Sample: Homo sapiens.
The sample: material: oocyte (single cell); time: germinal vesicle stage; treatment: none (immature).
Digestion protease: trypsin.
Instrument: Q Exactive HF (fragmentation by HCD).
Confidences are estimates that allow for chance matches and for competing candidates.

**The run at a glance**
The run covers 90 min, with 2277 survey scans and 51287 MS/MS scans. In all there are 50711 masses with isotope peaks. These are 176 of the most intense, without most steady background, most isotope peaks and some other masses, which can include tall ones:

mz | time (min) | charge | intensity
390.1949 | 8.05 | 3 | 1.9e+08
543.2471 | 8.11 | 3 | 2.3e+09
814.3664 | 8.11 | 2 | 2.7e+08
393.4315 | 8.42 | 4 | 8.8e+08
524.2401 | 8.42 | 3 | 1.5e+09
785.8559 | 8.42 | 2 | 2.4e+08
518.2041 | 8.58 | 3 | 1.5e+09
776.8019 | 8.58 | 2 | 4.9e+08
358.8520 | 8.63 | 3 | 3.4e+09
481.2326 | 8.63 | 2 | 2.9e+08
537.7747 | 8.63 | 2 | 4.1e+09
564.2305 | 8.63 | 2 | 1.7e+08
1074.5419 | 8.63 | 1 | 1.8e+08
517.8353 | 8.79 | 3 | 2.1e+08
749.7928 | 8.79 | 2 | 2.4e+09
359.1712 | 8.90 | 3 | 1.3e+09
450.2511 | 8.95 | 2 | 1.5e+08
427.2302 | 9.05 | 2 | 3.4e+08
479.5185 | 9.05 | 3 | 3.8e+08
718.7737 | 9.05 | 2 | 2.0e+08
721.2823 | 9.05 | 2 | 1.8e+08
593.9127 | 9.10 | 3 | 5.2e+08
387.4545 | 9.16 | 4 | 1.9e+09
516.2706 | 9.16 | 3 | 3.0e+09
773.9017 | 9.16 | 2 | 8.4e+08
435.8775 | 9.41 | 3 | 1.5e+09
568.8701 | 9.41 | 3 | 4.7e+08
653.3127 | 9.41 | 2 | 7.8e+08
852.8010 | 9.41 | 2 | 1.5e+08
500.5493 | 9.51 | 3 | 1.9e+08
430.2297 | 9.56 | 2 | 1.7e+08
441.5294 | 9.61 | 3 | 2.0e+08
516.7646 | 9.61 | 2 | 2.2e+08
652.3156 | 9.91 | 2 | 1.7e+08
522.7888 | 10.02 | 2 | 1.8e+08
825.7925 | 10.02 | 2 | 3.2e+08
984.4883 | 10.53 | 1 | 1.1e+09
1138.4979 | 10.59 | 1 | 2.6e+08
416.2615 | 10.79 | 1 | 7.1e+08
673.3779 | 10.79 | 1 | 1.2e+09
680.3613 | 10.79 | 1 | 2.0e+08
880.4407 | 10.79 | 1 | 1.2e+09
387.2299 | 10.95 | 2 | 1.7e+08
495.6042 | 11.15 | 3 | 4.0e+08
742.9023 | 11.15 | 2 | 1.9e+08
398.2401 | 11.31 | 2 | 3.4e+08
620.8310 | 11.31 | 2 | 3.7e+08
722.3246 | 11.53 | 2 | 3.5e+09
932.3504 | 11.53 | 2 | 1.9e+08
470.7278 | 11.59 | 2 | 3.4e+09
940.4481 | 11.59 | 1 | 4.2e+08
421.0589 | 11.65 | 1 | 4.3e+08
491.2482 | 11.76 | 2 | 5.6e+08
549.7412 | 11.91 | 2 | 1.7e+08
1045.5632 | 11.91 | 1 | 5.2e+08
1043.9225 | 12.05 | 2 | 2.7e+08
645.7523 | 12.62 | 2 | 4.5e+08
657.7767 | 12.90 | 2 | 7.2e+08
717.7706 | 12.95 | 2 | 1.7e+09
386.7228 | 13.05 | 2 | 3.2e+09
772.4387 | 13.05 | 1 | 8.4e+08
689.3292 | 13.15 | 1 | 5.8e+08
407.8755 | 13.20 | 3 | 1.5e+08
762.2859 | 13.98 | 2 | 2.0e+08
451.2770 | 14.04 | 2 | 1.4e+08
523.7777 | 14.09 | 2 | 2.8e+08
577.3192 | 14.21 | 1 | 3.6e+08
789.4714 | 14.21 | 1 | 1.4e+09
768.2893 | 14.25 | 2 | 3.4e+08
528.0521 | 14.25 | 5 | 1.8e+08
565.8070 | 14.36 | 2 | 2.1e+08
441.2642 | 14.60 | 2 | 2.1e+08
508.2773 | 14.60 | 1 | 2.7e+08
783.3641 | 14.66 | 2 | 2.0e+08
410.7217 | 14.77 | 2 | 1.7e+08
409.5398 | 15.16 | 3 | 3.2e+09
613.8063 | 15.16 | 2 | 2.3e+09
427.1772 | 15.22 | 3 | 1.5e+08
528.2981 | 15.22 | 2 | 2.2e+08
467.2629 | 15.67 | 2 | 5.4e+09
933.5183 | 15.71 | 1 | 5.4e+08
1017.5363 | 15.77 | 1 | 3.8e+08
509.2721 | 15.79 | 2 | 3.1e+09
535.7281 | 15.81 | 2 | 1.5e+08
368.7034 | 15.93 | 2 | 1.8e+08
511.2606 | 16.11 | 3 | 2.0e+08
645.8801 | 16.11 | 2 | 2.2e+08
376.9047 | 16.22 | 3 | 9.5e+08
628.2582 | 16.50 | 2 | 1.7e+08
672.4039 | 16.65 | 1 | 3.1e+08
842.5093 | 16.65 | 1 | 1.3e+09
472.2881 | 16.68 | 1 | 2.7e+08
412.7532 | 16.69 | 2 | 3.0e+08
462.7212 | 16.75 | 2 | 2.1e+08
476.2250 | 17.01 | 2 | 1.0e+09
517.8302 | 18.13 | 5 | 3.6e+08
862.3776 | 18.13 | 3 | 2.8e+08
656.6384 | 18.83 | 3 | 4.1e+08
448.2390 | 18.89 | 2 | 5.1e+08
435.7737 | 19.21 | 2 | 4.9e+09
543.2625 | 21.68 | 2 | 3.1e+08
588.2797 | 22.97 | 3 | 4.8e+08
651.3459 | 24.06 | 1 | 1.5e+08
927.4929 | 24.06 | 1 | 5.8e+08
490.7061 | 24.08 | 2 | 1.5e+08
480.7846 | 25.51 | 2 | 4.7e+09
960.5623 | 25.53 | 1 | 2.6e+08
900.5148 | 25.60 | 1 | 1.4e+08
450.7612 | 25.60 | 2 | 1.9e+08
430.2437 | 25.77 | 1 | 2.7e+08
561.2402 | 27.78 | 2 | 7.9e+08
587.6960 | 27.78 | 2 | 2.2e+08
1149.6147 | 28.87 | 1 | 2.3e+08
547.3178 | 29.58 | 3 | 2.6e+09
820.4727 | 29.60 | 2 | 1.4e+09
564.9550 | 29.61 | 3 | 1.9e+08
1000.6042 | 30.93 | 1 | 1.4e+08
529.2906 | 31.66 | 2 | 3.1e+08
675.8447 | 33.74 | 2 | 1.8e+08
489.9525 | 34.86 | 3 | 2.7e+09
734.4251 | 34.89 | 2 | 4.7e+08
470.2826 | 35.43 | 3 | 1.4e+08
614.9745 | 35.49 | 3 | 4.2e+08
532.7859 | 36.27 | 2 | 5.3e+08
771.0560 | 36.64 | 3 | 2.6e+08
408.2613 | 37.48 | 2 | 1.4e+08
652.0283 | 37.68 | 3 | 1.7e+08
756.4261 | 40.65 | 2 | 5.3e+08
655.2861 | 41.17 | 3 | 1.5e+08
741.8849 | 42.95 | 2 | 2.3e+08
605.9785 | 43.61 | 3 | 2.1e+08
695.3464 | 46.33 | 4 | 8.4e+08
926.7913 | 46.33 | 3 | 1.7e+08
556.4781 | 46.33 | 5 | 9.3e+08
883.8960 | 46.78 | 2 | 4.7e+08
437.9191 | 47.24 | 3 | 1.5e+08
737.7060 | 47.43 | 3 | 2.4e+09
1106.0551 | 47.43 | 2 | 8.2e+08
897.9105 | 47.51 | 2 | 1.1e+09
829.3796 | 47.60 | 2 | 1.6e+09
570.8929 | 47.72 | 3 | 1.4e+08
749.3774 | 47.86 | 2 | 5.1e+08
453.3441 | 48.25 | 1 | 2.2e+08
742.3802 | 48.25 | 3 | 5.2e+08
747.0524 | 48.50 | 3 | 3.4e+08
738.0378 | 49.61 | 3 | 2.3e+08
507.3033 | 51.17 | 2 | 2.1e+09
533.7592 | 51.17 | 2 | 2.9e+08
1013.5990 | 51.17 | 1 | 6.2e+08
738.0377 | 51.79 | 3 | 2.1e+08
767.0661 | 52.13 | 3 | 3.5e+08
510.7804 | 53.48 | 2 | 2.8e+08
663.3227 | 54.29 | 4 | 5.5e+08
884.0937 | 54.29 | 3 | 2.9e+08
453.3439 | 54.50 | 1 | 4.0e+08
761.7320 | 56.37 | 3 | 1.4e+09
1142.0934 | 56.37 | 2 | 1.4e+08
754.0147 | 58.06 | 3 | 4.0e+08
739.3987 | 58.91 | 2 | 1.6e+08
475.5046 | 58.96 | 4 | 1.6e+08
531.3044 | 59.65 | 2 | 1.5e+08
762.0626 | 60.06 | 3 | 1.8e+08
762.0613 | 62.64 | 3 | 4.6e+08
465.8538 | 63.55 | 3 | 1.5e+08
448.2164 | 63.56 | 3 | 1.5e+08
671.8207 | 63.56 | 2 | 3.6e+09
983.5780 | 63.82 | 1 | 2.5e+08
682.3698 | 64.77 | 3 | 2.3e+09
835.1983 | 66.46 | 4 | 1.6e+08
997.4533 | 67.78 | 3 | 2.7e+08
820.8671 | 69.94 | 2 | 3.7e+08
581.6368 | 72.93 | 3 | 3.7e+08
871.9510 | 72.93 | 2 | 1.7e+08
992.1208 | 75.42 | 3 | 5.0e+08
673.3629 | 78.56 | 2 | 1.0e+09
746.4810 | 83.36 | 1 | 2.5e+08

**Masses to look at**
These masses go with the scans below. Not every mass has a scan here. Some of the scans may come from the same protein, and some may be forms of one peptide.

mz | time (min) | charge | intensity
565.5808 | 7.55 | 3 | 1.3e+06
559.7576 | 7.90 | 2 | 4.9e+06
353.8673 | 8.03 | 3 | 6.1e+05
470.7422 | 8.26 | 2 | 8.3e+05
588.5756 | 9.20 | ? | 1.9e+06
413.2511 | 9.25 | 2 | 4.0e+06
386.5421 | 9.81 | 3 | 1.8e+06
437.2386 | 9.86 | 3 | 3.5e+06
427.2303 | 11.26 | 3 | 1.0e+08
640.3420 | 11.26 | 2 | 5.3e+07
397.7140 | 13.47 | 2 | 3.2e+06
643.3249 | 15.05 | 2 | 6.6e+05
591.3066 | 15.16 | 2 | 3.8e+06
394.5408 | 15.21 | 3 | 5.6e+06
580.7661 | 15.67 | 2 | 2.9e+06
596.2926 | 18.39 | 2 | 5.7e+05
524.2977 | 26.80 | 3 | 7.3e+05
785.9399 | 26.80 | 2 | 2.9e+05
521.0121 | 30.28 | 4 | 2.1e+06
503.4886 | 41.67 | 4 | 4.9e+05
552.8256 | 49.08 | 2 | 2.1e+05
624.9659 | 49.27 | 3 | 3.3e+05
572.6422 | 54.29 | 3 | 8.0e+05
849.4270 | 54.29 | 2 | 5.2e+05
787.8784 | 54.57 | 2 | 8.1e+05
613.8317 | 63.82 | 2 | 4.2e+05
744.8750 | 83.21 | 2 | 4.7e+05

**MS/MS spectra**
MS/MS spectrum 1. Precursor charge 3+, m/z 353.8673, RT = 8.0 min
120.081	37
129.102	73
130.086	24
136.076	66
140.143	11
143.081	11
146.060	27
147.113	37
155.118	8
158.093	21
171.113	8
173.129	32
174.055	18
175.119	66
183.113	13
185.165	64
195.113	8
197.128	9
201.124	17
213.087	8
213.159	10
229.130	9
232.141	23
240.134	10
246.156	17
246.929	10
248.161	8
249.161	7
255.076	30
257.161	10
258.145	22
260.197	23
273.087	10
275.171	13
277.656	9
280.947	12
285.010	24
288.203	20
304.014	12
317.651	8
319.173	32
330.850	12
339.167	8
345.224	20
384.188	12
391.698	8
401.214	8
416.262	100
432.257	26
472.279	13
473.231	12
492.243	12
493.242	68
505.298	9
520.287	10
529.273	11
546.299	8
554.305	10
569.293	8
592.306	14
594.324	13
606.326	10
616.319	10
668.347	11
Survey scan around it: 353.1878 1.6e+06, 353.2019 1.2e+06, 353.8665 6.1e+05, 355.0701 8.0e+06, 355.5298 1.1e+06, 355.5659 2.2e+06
Ranked matches: {"KSGQLNLSGR": "99%"}
From: Leucine-rich repeat-containing protein 40 (LRRC40, Q9H9A6)
Assignments: y1 (175.119), y2 (232.141), y3 (319.173), y4 (432.257), y5 (546.299), b4 (401.214), y1-NH3 (158.093), y5-NH3 (529.273), b4-NH3 (384.188)

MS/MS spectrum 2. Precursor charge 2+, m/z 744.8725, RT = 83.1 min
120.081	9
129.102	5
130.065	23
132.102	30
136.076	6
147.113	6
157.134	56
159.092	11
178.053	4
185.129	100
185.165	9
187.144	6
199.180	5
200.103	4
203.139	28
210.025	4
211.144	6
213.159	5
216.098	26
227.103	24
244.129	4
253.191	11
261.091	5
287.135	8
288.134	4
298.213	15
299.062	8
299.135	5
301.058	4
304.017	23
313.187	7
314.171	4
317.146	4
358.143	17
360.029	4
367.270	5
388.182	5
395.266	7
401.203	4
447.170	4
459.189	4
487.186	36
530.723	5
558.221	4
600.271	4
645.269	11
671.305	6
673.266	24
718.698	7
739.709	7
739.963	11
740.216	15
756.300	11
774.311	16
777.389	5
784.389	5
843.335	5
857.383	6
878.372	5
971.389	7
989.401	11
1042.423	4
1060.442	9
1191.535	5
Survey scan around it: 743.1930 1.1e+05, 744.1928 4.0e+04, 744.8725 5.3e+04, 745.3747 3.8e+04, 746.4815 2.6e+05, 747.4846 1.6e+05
Ranked matches: {"AIIPEMEWTSQAL": "99%"}
From: Oocyte-expressed protein homolog (OOEP, A6NGQ2)
Assignments: y1 (132.102), y2 (203.139), y10 (1191.535), b2 (185.129), b3 (298.213), b4 (395.266), b7 (784.389), y3-H2O (313.187), y3-NH3 (314.171), y4-NH3 (401.203), a2 (157.134), a4 (367.270), int SQA (287.135), int TSQ-H2O (299.135), int TSQ (317.146), int PEM (358.143), int TSQA (388.182), int MEW (447.170), int PEME (487.186), int PEMEW (673.266), int PEMEWT (774.311), immonium W (159.092)

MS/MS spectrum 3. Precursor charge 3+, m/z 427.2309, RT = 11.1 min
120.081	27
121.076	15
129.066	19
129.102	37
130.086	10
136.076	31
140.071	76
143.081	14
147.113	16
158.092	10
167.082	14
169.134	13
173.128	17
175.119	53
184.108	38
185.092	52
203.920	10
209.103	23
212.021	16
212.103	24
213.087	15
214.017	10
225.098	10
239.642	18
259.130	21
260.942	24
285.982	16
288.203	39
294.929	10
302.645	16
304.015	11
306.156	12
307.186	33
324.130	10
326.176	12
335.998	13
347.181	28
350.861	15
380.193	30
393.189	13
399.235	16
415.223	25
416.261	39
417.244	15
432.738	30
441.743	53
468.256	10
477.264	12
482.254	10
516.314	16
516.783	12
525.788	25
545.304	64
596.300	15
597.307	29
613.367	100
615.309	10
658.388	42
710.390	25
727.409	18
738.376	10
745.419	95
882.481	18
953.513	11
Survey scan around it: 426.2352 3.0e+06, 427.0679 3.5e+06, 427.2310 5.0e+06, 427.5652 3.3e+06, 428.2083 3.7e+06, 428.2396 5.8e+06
Ranked matches: {"QTPAHSLEQLR": "99%"}
From: Oocyte-expressed protein homolog (OOEP, A6NGQ2)
Assignments: y1 (175.119), y2 (288.203), y3 (416.261), y4 (545.304), y5 (658.388), y6 (745.419), y7 (882.481), y7++ (441.743), y8 (953.513), y8++ (477.264), y9++ (525.788), y9+++ (350.861), y1-NH3 (158.092), y3-NH3 (399.235), y6-H2O (727.409), y7-H2O++ (432.738), y8-H2O++ (468.256), y9-H2O++ (516.783), b2-H2O (212.103), b2-NH3 (213.087), b4-H2O (380.193), b5-H2O++ (259.130), b6-H2O++ (302.645), int AH (209.103), int HS (225.098), int PAH (306.156), int PAHS (393.189)

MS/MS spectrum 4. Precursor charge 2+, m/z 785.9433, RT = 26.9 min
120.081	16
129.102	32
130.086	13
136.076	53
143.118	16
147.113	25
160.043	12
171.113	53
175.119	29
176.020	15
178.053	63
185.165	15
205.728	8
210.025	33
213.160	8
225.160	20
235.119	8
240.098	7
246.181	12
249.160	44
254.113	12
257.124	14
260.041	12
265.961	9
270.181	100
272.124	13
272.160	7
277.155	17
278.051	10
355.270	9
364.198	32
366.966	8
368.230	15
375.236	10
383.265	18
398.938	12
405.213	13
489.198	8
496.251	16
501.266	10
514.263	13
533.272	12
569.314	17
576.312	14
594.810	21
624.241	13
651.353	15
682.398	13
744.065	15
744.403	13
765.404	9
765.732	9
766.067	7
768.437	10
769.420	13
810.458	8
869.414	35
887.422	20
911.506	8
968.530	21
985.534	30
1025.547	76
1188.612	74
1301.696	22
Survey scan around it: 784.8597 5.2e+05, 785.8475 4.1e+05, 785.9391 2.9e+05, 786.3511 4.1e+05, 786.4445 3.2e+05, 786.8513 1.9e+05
Ranked matches: {"AVVIYGGTQLGHSIR": "99%"}
From: Probable ATP-dependent RNA helicase DDX4 (DDX4, Q9NQI0)
Assignments: y1 (175.119), y3 (375.236), y5 (569.314), y6 (682.398), y7 (810.458), y8 (911.506), y9 (968.530), y10 (1025.547), y11 (1188.612), y11++ (594.810), y12 (1301.696), y12++ (651.353), b2 (171.113), b3 (270.181), b4 (383.265), b10-NH3 (985.534), a2 (143.118), a4 (355.270), int VI-CO (185.165), int VI (213.160), int IY-CO (249.160), int IY (277.155), immonium Y (136.076)

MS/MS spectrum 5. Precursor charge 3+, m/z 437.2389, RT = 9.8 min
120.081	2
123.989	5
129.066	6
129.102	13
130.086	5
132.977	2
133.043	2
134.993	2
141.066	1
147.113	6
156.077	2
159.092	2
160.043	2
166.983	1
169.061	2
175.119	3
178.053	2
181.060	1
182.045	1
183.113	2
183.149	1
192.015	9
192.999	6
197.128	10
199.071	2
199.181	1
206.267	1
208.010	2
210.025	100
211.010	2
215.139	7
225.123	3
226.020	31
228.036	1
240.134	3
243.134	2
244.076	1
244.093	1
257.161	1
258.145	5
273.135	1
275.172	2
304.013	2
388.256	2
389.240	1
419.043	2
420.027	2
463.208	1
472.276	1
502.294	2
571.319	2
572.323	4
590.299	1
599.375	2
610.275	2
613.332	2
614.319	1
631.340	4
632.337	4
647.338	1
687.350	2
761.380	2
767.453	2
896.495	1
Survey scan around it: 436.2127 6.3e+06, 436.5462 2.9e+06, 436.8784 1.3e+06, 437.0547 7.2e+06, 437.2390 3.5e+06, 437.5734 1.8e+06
Ranked matches: {"LNWELNQHKK": "90%"}
From: Zinc finger protein 840 (ZNF840P, A6NDX5)
Assignments: y1 (147.113), y6 (767.453), y7 (896.495), y1-H2O (129.102), y1-NH3 (130.086), y9-NH3++ (590.299), immonium W (159.092)

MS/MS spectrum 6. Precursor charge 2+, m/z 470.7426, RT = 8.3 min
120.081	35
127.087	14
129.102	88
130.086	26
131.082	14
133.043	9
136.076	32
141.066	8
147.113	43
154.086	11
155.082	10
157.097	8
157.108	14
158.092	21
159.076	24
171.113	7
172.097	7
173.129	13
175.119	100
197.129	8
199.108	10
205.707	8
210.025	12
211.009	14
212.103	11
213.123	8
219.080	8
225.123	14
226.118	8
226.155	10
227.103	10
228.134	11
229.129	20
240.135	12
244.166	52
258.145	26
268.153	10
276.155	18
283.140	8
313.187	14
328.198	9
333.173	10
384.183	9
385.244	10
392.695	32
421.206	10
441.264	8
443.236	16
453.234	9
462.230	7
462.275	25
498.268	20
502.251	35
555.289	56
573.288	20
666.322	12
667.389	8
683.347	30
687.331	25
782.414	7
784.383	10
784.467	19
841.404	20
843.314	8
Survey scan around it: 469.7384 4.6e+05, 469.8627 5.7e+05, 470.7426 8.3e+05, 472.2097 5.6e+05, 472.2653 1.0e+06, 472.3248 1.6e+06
Ranked matches: {"VGPNAPEEK": "98%"}
From: Fragile X messenger ribonucleoprotein 1 (FMR1, Q06787)
Assignments: y1 (147.113), y2 (276.155), y4 (502.251), y5 (573.288), y6 (687.331), y7 (784.383), y7++ (392.695), y8 (841.404), y8++ (421.206), b2 (157.097), y1-NH3 (130.086), y2-H2O (258.145), y7-NH3++ (384.183), a2 (129.102), a3 (226.155), precursor-NH3++ (462.230), int PNA (283.140)

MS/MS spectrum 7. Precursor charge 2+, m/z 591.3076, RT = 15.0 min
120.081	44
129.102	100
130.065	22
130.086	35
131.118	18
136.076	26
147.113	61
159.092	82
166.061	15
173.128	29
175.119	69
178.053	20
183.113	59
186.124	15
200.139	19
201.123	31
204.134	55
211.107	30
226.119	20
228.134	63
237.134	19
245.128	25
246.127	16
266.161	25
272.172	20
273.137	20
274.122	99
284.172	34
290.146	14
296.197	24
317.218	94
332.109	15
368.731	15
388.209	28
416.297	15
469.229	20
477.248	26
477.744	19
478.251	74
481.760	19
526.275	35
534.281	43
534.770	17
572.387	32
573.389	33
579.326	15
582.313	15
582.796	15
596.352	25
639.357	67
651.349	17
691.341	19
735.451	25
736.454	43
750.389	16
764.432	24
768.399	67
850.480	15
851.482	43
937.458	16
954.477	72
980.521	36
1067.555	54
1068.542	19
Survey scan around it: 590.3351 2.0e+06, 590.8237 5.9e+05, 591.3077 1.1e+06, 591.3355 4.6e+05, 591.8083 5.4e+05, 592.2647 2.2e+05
Compared with scan 5, this peptide measures about 128.09 Da lighter. The peaks in common include scan 5's y1. Moved by the same mass: scan 5's y6 to 639.357 (y5 here), y7 to 768.399 (y6 here).
Ranked matches: {"LNWELNQHK": "99%"}
From: Zinc finger protein 840 (ZNF840P, A6NDX5)
Assignments: y1 (147.113), y2 (284.172), y4 (526.275), y5 (639.357), y6 (768.399), y7 (954.477), y7++ (477.744), y8++ (534.770), b2 (228.134), y1-H2O (129.102), y1-NH3 (130.086), y2-H2O (266.161), y6-H2O (750.389), y7-NH3 (937.458), y7-NH3++ (469.229), b2-NH3 (211.107), a2 (200.139), precursor-NH3++ (582.796), immonium W (159.092)

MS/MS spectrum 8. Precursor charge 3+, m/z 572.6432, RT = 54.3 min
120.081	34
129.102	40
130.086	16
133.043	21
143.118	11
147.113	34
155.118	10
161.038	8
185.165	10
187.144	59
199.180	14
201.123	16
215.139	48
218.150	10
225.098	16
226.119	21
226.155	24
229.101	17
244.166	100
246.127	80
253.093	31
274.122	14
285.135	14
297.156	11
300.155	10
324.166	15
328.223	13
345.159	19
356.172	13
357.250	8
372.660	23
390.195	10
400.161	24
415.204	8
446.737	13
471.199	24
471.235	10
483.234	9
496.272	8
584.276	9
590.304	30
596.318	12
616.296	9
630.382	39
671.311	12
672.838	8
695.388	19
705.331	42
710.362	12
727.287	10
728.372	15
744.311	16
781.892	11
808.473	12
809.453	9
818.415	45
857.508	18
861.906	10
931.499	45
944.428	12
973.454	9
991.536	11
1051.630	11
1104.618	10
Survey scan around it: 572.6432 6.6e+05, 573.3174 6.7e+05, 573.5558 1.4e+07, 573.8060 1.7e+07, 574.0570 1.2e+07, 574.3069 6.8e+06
Ranked matches: {"SHVFLSGMGGLGLEIAK": "99%"}
From: Ubiquitin-like modifier-activating enzyme 6 (UBA6, A0AVT1)
Assignments: y1 (147.113), y2 (218.150), y6 (630.382), y9 (857.508), b2 (225.098), b3 (324.166), b4 (471.235), b7 (728.372), b10 (973.454), y1-H2O (129.102), y1-NH3 (130.086), y2-NH3 (201.123), b7-H2O (710.362), immonium F (120.081)

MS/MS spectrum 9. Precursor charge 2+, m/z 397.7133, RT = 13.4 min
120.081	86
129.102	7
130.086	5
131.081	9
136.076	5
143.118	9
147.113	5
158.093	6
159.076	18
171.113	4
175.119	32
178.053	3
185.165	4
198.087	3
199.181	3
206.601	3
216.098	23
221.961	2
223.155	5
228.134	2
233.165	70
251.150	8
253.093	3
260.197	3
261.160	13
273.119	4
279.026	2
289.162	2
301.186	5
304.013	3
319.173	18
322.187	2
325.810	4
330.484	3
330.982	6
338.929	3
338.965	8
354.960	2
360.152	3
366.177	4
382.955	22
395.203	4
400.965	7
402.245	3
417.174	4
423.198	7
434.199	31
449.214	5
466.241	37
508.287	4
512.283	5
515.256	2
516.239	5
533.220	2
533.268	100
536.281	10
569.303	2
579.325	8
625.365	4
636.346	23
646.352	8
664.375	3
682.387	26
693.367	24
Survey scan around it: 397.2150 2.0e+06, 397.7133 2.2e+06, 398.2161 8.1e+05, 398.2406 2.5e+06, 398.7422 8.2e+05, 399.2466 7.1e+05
Ranked matches: {"TGGLFGSR": "99%"}
From: Probable ATP-dependent RNA helicase DDX4 (DDX4, Q9NQI0)
Assignments: y1 (175.119), y3 (319.173), y4 (466.241), y5 (579.325), y6 (636.346), y7 (693.367), b2 (159.076), b3 (216.098), b6 (533.268), y1-NH3 (158.093), y4-NH3 (449.214), b3-H2O (198.087), b6-H2O (515.256), a2 (131.081), int GL-CO (143.118), int GL (171.113), int GGL (228.134), int LF-CO (233.165), int LF (261.160), immonium F (120.081)

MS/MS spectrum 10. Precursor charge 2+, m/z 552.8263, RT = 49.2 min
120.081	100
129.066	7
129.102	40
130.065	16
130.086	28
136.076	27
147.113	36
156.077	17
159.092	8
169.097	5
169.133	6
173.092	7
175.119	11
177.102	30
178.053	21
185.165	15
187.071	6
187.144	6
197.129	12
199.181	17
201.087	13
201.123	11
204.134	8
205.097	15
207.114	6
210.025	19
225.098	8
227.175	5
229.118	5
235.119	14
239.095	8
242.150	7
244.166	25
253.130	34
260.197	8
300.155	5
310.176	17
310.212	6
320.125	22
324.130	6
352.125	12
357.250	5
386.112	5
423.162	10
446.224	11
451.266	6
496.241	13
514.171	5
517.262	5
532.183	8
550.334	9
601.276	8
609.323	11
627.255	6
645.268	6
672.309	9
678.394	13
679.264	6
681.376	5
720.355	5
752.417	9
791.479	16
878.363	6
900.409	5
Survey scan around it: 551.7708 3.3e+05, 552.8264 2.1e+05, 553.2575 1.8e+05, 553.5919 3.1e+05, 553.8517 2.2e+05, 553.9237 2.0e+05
Ranked matches: {"EAILQVLYR": "90%"}
From: Synaptotagmin-like protein 3 (SYTL3, Q4VX76)
Assignments: y1 (175.119), y3 (451.266), y4 (550.334), y5 (678.394), y6 (791.479), b2 (201.087), a2 (173.092), immonium Y (136.076)
Probable co-eluting peptide: QNC(+57.02)ELFEQLGEYK, charge 3, m/z 553.26; its peaks: y1 (147.113), y2 (310.176), y4 (496.241), b4 (532.183), y5 (609.323), b5 (645.268)

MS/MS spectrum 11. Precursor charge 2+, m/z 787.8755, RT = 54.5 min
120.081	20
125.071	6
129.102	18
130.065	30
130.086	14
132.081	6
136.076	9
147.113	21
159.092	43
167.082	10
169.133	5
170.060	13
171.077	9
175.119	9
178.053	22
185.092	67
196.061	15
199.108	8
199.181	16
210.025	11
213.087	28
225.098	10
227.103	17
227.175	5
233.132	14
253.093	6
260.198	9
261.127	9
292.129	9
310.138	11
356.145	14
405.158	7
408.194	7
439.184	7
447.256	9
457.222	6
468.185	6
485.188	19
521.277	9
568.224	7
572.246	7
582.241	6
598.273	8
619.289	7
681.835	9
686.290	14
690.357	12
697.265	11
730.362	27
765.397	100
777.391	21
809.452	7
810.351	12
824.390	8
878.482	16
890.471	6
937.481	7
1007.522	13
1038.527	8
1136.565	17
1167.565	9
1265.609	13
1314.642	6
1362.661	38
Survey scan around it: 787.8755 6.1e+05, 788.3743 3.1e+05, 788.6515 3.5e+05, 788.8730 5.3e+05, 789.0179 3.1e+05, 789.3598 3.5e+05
Ranked matches: {"DPPEEEIPFC(+57.02)TLK": "99%"}
From: Ubiquitin-like modifier-activating enzyme 6 (UBA6, A0AVT1)
Assignments: y1 (147.113), y2 (260.198), y4 (521.277), y6 (765.397), y7 (878.482), y8 (1007.522), y9 (1136.565), y10 (1265.609), y11 (1362.661), y11++ (681.835), y12++ (730.362), b2 (213.087), b3 (310.138), b4 (439.184), b5 (568.224), b6 (697.265), b7 (810.351), y1-H2O (129.102), y1-NH3 (130.086), b3-H2O (292.129), a2 (185.092), int PE-CO (199.108), int PE (227.103), int PEE (356.145), int PFC(+57.02) (405.158), int PEEE (485.188), int PPEEE (582.241), int PEEEI (598.273), int PFC(+57.02)TL (619.289), immonium F (120.081)

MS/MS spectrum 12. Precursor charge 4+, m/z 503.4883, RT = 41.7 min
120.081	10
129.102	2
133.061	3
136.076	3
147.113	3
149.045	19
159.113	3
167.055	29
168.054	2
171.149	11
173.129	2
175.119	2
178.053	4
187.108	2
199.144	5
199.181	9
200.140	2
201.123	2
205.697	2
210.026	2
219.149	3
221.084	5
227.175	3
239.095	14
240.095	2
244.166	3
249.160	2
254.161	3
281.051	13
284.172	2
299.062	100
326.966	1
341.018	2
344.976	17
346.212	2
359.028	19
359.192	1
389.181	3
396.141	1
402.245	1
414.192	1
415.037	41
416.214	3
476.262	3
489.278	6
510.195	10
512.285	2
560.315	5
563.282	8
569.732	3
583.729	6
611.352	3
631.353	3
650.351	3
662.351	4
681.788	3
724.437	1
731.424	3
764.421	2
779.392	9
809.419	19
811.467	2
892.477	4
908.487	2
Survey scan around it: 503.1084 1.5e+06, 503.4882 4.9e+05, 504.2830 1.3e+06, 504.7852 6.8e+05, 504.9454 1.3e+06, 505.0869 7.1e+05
Ranked matches: {"DDDHNGHIDFITAASNLR": "90%"}
From: Ubiquitin-like modifier-activating enzyme 6 (UBA6, A0AVT1)
Assignments: y1 (175.119), y3 (402.245), y4 (489.278), y5 (560.315), y6 (631.353), b7++ (396.141), b9++ (510.195), b10++ (583.729), b12-H2O++ (681.788), immonium F (120.081)
Probable co-eluting peptide: VNVHGIFSVSSASLVEVHK, charge 4, m/z 503.03; its peaks: y1 (147.113), y2 (284.172), y4 (512.285), y5 (611.352), y6 (724.437), y7 (811.467)

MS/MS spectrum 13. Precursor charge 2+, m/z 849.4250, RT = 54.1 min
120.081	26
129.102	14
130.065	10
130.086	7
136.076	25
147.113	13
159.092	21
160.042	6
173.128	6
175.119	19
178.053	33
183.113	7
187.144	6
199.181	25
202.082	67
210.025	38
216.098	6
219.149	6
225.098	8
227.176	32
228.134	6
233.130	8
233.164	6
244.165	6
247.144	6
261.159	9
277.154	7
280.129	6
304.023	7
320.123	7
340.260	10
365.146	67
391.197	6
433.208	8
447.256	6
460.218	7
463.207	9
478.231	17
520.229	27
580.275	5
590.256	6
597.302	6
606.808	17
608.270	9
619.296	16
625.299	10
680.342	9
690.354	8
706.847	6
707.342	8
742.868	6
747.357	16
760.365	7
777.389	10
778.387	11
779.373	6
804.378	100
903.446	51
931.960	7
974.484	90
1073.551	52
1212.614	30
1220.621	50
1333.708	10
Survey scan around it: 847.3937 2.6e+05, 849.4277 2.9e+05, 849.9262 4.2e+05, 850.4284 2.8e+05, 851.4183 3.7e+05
Ranked matches: {"SNYLFVAVGQVGGAC(+57.02)R": "99%"}
From: Probable ATP-dependent RNA helicase DDX4 (DDX4, Q9NQI0)
Assignments: y1 (175.119), y4 (463.207), y5 (520.229), y6 (619.296), y7 (747.357), y8 (804.378), y9 (903.446), y10 (974.484), y11 (1073.551), y12 (1220.621), y13 (1333.708), b2 (202.082), b3 (365.146), b4 (478.231), b5 (625.299), b4-H2O (460.218), b5-NH3 (608.270), b6-NH3 (707.342), b7-H2O (777.389), a5 (597.302), int FV-CO (219.149), int QV (228.134), int LF-CO (233.164), int FV (247.144), int LF (261.159), int YL (277.154), int NYL (391.197), immonium F (120.081), immonium Y (136.076)

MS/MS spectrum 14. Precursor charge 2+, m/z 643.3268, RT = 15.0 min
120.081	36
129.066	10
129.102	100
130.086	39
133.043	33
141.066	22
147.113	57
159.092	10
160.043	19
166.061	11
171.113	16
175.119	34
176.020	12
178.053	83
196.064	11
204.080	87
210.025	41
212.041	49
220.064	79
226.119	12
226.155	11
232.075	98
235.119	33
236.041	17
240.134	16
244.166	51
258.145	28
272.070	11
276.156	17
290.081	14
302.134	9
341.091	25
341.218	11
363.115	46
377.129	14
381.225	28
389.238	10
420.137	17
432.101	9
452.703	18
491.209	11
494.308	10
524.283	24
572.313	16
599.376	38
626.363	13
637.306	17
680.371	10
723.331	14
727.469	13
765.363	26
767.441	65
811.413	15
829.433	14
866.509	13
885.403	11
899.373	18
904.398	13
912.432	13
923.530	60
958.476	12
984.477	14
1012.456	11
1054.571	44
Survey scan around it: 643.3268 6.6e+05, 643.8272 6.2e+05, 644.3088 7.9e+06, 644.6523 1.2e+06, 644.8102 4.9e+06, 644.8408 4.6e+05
Ranked matches: {"C(+57.02)AMGVSSVIHPK": "99%"}
From: Oxygen-dependent coproporphyrinogen-III oxidase, mitochondrial (CPOX, P36551)
Assignments: y1 (147.113), y2 (244.166), y3 (381.225), y4 (494.308), y7 (767.441), y8 (866.509), y9 (923.530), y10 (1054.571), b2 (232.075), b3 (363.115), b4 (420.137), y1-H2O (129.102), y1-NH3 (130.086), y2-H2O (226.155), a1 (133.043), a2 (204.080)

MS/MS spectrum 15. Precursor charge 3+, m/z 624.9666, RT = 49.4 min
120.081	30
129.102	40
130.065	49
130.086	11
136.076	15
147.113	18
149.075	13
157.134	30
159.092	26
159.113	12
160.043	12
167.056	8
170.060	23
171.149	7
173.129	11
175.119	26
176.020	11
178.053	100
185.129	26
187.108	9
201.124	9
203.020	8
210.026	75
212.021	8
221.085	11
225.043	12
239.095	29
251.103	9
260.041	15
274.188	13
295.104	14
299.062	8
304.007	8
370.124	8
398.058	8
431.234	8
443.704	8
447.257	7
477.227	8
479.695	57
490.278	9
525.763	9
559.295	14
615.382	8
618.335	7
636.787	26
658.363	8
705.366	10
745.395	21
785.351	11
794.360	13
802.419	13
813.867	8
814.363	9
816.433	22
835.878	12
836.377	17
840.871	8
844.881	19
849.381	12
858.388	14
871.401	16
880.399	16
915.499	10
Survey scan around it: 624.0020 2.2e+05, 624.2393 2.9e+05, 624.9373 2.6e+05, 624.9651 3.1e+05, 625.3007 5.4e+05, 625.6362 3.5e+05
Ranked matches: {"IATSLDGFDVASVQQQR with a calcium ion in place of two protons (+37.947 Da); the site is not settled": "90%"}
From: Perilipin-3 (PLIN3, O60664)
Assignments: y1 (175.119), y3 (431.234), y4 (559.295), y5 (658.363), y6 (745.395), y7 (816.433), y8 (915.499), y11++ (636.787), y14++ (794.360), y15++ (844.881), y16++ (880.399), b2 (185.129), y14-H2O++ (785.351), y15-H2O++ (835.878), y16-H2O++ (871.401), a2 (157.134), immonium F (120.081), y15-H2O++ 13C (836.377)

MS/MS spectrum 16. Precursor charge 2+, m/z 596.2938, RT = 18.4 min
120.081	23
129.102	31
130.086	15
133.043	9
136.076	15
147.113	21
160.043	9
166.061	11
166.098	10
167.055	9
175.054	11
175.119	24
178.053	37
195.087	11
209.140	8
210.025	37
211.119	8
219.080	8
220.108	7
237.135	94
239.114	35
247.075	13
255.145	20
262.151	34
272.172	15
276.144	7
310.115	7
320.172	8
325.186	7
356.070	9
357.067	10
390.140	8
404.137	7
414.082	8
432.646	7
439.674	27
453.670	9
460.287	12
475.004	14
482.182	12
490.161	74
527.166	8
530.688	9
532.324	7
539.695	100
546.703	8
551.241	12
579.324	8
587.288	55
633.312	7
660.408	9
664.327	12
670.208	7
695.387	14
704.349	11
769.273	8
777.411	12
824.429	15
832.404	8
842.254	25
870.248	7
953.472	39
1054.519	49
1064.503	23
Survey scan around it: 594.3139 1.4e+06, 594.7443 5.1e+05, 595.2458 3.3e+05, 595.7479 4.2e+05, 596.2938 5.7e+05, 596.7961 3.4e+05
Ranked matches: {"HTEEYFLPR": "99%"}
From: Glutamine-dependent NAD(+) synthetase (NADSYN1, Q6IA69)
Assignments: y1 (175.119), y2 (272.172), y4 (532.324), y5 (695.387), y6 (824.429), y7 (953.472), y8 (1054.519), b2 (239.114), y2-NH3 (255.145), a2 (211.119), precursor-H2O++ (587.288), immonium F (120.081), immonium Y (136.076)

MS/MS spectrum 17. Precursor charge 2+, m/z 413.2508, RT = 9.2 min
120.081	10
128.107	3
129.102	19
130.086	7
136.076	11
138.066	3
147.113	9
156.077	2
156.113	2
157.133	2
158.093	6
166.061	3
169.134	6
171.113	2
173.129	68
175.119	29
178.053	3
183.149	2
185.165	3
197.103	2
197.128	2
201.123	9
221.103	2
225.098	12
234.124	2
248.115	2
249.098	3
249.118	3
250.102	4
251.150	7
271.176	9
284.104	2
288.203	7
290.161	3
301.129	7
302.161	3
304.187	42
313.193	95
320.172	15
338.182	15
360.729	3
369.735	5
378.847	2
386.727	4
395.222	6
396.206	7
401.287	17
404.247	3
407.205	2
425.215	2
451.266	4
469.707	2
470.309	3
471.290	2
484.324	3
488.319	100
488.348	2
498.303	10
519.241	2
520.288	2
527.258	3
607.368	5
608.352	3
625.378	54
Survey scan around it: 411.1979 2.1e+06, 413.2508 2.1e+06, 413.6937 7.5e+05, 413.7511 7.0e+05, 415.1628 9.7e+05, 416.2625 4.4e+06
Ranked matches: {"SLHSIIR": "99%"}
From: Tubulin--tyrosine ligase-like protein 12 (TTLL12, Q14166)
Assignments: y1 (175.119), y2 (288.203), y3 (401.287), y4 (488.319), y5 (625.378), y5++ (313.193), y6++ (369.735), b2 (201.123), b3 (338.182), b4 (425.215), y1-NH3 (158.093), y2-NH3 (271.176), y4-H2O (470.309), y4-NH3 (471.290), y5-H2O (607.368), y5-NH3 (608.352), y5-H2O++ (304.187), y6-H2O++ (360.729), b3-H2O (320.172), b4-H2O (407.205), b5-H2O (520.288), a2 (173.129), precursor-H2O++ (404.247), int HS-CO (197.103), int HS (225.098), int LH (251.150), int LHSI (451.266)

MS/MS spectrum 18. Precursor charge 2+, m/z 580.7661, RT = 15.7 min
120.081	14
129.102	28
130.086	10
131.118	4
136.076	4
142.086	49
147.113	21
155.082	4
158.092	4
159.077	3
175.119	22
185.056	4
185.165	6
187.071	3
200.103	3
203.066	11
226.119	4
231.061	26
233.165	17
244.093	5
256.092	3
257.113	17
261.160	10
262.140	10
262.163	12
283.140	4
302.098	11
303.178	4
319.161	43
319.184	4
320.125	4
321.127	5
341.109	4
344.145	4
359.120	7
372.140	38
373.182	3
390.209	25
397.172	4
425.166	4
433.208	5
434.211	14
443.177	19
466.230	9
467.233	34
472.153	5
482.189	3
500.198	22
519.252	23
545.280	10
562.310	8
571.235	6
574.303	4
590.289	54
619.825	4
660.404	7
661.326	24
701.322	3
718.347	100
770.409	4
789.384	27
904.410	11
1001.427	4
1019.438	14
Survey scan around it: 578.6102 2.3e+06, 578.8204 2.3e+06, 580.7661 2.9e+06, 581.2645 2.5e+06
Ranked matches: {"(+42.01)-VDDAGAAESQR": "99%"}
From: Oocyte-expressed protein homolog (OOEP, A6NGQ2)
Assignments: y1 (175.119), y2 (303.178), y3 (390.209), y4 (519.252), y5 (590.289), y6 (661.326), y7 (718.347), y8 (789.384), y9 (904.410), y10 (1019.438), b1 (142.086), b2 (257.113), b3 (372.140), b4 (443.177), b5 (500.198), b6 (571.235), y1-NH3 (158.092), y3-NH3 (373.182), y7-NH3 (701.322), y10-H2O (1001.427), b4-H2O (425.166), b5-H2O (482.189), a3 (344.145), int DA-CO (159.077), int DA (187.071), int AGA (200.103), int DD-CO (203.066), int DD (231.061), int DAG (244.093), int DDA (302.098), int DDAG (359.120)

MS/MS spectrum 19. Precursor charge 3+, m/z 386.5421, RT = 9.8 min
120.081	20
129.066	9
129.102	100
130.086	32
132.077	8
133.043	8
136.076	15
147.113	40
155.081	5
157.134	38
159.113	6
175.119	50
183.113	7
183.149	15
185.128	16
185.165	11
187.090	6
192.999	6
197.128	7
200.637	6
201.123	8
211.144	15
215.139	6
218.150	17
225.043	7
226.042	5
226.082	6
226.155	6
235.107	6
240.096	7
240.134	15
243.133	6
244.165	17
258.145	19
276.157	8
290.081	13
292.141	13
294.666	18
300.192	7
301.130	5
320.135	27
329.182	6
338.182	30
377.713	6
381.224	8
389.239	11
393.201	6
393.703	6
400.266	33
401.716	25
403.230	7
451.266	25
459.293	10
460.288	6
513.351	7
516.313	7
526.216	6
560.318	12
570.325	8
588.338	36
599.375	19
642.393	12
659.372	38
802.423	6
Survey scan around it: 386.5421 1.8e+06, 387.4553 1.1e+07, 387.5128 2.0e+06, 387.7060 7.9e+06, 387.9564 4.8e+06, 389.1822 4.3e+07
Ranked matches: {"NQLC(+57.02)EIPKR": "99%"}
From: Leucine-rich repeat-containing protein 40 (LRRC40, Q9H9A6)
Assignments: y1 (175.119), y3 (400.266), y3++ (200.637), y4 (513.351), y5 (642.393), y6 (802.423), y6++ (401.716), y6-NH3++ (393.201), b2-NH3 (226.082), b3-H2O (338.182), immonium C(cam) (133.043), y6-NH3++ 13C (393.703)

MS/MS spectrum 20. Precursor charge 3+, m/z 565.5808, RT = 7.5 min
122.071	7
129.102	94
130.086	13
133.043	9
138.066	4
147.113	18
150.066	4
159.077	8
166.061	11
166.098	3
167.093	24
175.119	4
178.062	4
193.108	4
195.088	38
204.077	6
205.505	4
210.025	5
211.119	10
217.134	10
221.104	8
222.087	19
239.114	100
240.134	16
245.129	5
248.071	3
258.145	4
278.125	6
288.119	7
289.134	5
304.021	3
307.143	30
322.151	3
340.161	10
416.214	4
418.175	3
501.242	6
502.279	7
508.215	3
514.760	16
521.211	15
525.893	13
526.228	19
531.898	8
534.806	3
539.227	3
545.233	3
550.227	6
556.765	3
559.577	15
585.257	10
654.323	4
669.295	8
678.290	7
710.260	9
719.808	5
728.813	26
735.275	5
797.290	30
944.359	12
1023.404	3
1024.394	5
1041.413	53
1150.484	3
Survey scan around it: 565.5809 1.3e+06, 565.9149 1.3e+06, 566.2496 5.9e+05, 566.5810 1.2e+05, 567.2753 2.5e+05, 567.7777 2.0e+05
Ranked matches: {"THTGEKPFSC(+57.02)NEC(+57.02)K": "99%"}
From: Zinc finger protein 840 (ZNF840P, A6NDX5)
Assignments: y1 (147.113), y2 (307.143), y4 (550.227), y5 (710.260), y6 (797.290), y7 (944.359), y8 (1041.413), y8++ (521.211), y9++ (585.257), y11++ (678.290), y12++ (728.813), y13+++ (531.898), b2 (239.114), b3 (340.161), b5 (526.228), b6 (654.323), y1-H2O (129.102), y1-NH3 (130.086), y2-H2O (289.134), y3-H2O (418.175), y8-H2O (1023.404), y8-NH3 (1024.394), y12-H2O++ (719.808), b2-H2O (221.104), b3-H2O (322.151), b5-H2O (508.215), a2 (211.119), precursor-H2O+++ (559.577), int TG (159.077), int PF-CO (217.134), int EK-H2O (240.134), int PF (245.129), int SC(+57.02) (248.071), int EK (258.145), int TGE (288.119), int TGEK (416.214), int PFSC(+57.02)NE (735.275), immonium C(cam) (133.043)

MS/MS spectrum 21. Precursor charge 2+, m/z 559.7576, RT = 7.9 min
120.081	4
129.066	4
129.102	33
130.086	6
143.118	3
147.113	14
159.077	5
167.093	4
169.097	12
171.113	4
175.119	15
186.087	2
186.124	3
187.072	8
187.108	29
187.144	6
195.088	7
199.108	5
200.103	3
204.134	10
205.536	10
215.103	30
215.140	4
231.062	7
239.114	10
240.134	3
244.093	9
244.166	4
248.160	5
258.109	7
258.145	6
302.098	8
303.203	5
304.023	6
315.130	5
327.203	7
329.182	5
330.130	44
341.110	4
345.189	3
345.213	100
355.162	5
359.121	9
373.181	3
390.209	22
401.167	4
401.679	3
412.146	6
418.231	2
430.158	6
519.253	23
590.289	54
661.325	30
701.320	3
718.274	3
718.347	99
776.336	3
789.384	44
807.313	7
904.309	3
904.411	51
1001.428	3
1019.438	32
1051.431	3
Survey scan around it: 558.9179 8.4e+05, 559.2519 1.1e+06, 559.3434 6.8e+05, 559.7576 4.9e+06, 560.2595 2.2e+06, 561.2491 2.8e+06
Against scan 18, this peptide measures about 42.02 Da lighter. The peaks in common include scan 18's y3, y4, y5, y6, y7, y8, y9 and y10. Moved by the same mass: that scan's b2 to 215.103, b3 to 330.130, b4 to 401.167.
Ranked matches: {"VDDAGAAESQR": "99%"}
From: Oocyte-expressed protein homolog (OOEP, A6NGQ2)
Assignments: y1 (175.119), y3 (390.209), y4 (519.253), y5 (590.289), y6 (661.325), y7 (718.347), y8 (789.384), y9 (904.411), y10 (1019.438), b2 (215.103), b3 (330.130), b4 (401.167), y3-NH3 (373.181), y7-NH3 (701.320), y10-H2O (1001.428), a2 (187.108), int AG (129.066), int DA-CO (159.077), int DA (187.072), int AGA (200.103), int DD (231.062), int DAG (244.093), int DDA (302.098), int DAGA (315.130), int DDAG (359.121)

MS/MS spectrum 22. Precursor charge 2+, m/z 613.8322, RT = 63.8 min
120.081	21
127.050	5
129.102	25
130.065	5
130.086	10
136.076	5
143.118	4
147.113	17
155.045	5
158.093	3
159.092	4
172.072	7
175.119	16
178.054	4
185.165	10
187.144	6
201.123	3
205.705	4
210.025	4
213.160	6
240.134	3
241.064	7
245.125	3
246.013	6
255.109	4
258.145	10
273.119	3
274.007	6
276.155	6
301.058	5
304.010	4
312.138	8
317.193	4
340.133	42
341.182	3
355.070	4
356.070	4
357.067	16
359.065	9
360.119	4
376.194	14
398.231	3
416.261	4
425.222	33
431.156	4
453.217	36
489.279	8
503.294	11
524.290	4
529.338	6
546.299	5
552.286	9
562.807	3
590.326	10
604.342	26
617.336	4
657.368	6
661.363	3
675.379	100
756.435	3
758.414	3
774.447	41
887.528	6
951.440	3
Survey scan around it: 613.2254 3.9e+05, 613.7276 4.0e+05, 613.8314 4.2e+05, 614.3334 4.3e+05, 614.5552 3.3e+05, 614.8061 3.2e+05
Ranked matches: {"C(+39.99)PVLVATSVAAR": "75%", "none of these": "25%"}
From: Probable ATP-dependent RNA helicase DDX4 (DDX4, Q9NQI0), if the peptide is right
Assignments: y1 (175.119), y3 (317.193), y4 (416.261), y5 (503.294), y6 (604.342), y7 (675.379), y8 (774.447), y9 (887.528), b2 (241.064), b3 (340.133), b4 (453.217), b5 (552.286), y1-NH3 (158.093), y7-H2O (657.368), y8-H2O (756.435), a3 (312.138), a4 (425.222), a5 (524.290), int VL-CO (185.165), int VL (213.160), int SVA-H2O (240.134), int SVA (258.145)

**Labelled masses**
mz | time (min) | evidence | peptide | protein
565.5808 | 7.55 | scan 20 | THTGEKPFSC(+57.02)NEC(+57.02)K | ZNF840P
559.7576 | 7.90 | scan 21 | VDDAGAAESQR | OOEP
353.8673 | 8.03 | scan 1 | KSGQLNLSGR | LRRC40
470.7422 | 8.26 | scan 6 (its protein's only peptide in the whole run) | VGPNAPEEK | FMR1 (rests on one peptide)
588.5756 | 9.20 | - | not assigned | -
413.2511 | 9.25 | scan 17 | SLHSIIR | TTLL12
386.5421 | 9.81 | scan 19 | NQLC(+57.02)EIPKR | LRRC40
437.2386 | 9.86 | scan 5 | LNWELNQHKK | ZNF840P
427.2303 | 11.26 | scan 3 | QTPAHSLEQLR | OOEP
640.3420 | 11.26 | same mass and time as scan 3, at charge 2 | QTPAHSLEQLR | OOEP
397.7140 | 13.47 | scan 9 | TGGLFGSR | DDX4
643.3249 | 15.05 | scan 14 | C(+57.02)AMGVSSVIHPK | CPOX
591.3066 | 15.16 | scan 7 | LNWELNQHK | ZNF840P
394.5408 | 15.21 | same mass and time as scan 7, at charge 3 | LNWELNQHK | ZNF840P
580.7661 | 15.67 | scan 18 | (+42.01)-VDDAGAAESQR | OOEP
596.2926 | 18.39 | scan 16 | HTEEYFLPR | NADSYN1
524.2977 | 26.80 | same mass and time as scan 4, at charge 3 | AVVIYGGTQLGHSIR | DDX4
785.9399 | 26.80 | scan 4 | AVVIYGGTQLGHSIR | DDX4
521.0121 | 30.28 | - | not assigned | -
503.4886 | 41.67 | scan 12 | DDDHNGHIDFITAASNLR | UBA6
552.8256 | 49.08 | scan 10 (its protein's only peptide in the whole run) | EAILQVLYR | SYTL3 (rests on one peptide)
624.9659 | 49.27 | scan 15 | IATSLDGFDVASVQQQR, carrying a calcium ion in place of two protons (+37.947 Da) at an undetermined site | PLIN3
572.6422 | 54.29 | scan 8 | SHVFLSGMGGLGLEIAK | UBA6
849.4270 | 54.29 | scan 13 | SNYLFVAVGQVGGAC(+57.02)R | DDX4
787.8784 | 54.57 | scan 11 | DPPEEEIPFC(+57.02)TLK | UBA6
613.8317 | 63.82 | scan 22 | C(+39.99)PVLVATSVAAR (uncertain) | DDX4, if the peptide is right
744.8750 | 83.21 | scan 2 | AIIPEMEWTSQAL | OOEP

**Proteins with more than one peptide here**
- Scans 1 and 19: 2 peptides of Leucine-rich repeat-containing protein 40 (LRRC40, Q9H9A6). These scans cover residues 37-46 and 435-443 of its 602 residues.
- Scans 2, 3, 18 and 21: 3 peptides of Oocyte-expressed protein homolog (OOEP, A6NGQ2). These scans cover residues 2-12, 15-25 and 68-80 of its 149 residues.
- Scans 4, 9 and 13: 3 peptides of Probable ATP-dependent RNA helicase DDX4 (DDX4, Q9NQI0). These scans cover residues 178-185, 396-410 and 498-513 of its 724 residues. Scan 22 may belong here too.
- Scans 5, 7 and 20: 3 peptides of Zinc finger protein 840 (ZNF840P, A6NDX5). These scans cover residues 354-367 and 456-465 of its 716 residues.
- Scans 8, 11 and 12: 3 peptides of Ubiquitin-like modifier-activating enzyme 6 (UBA6, A0AVT1). These scans cover residues 62-78, 616-628 and 852-869 of its 1052 residues.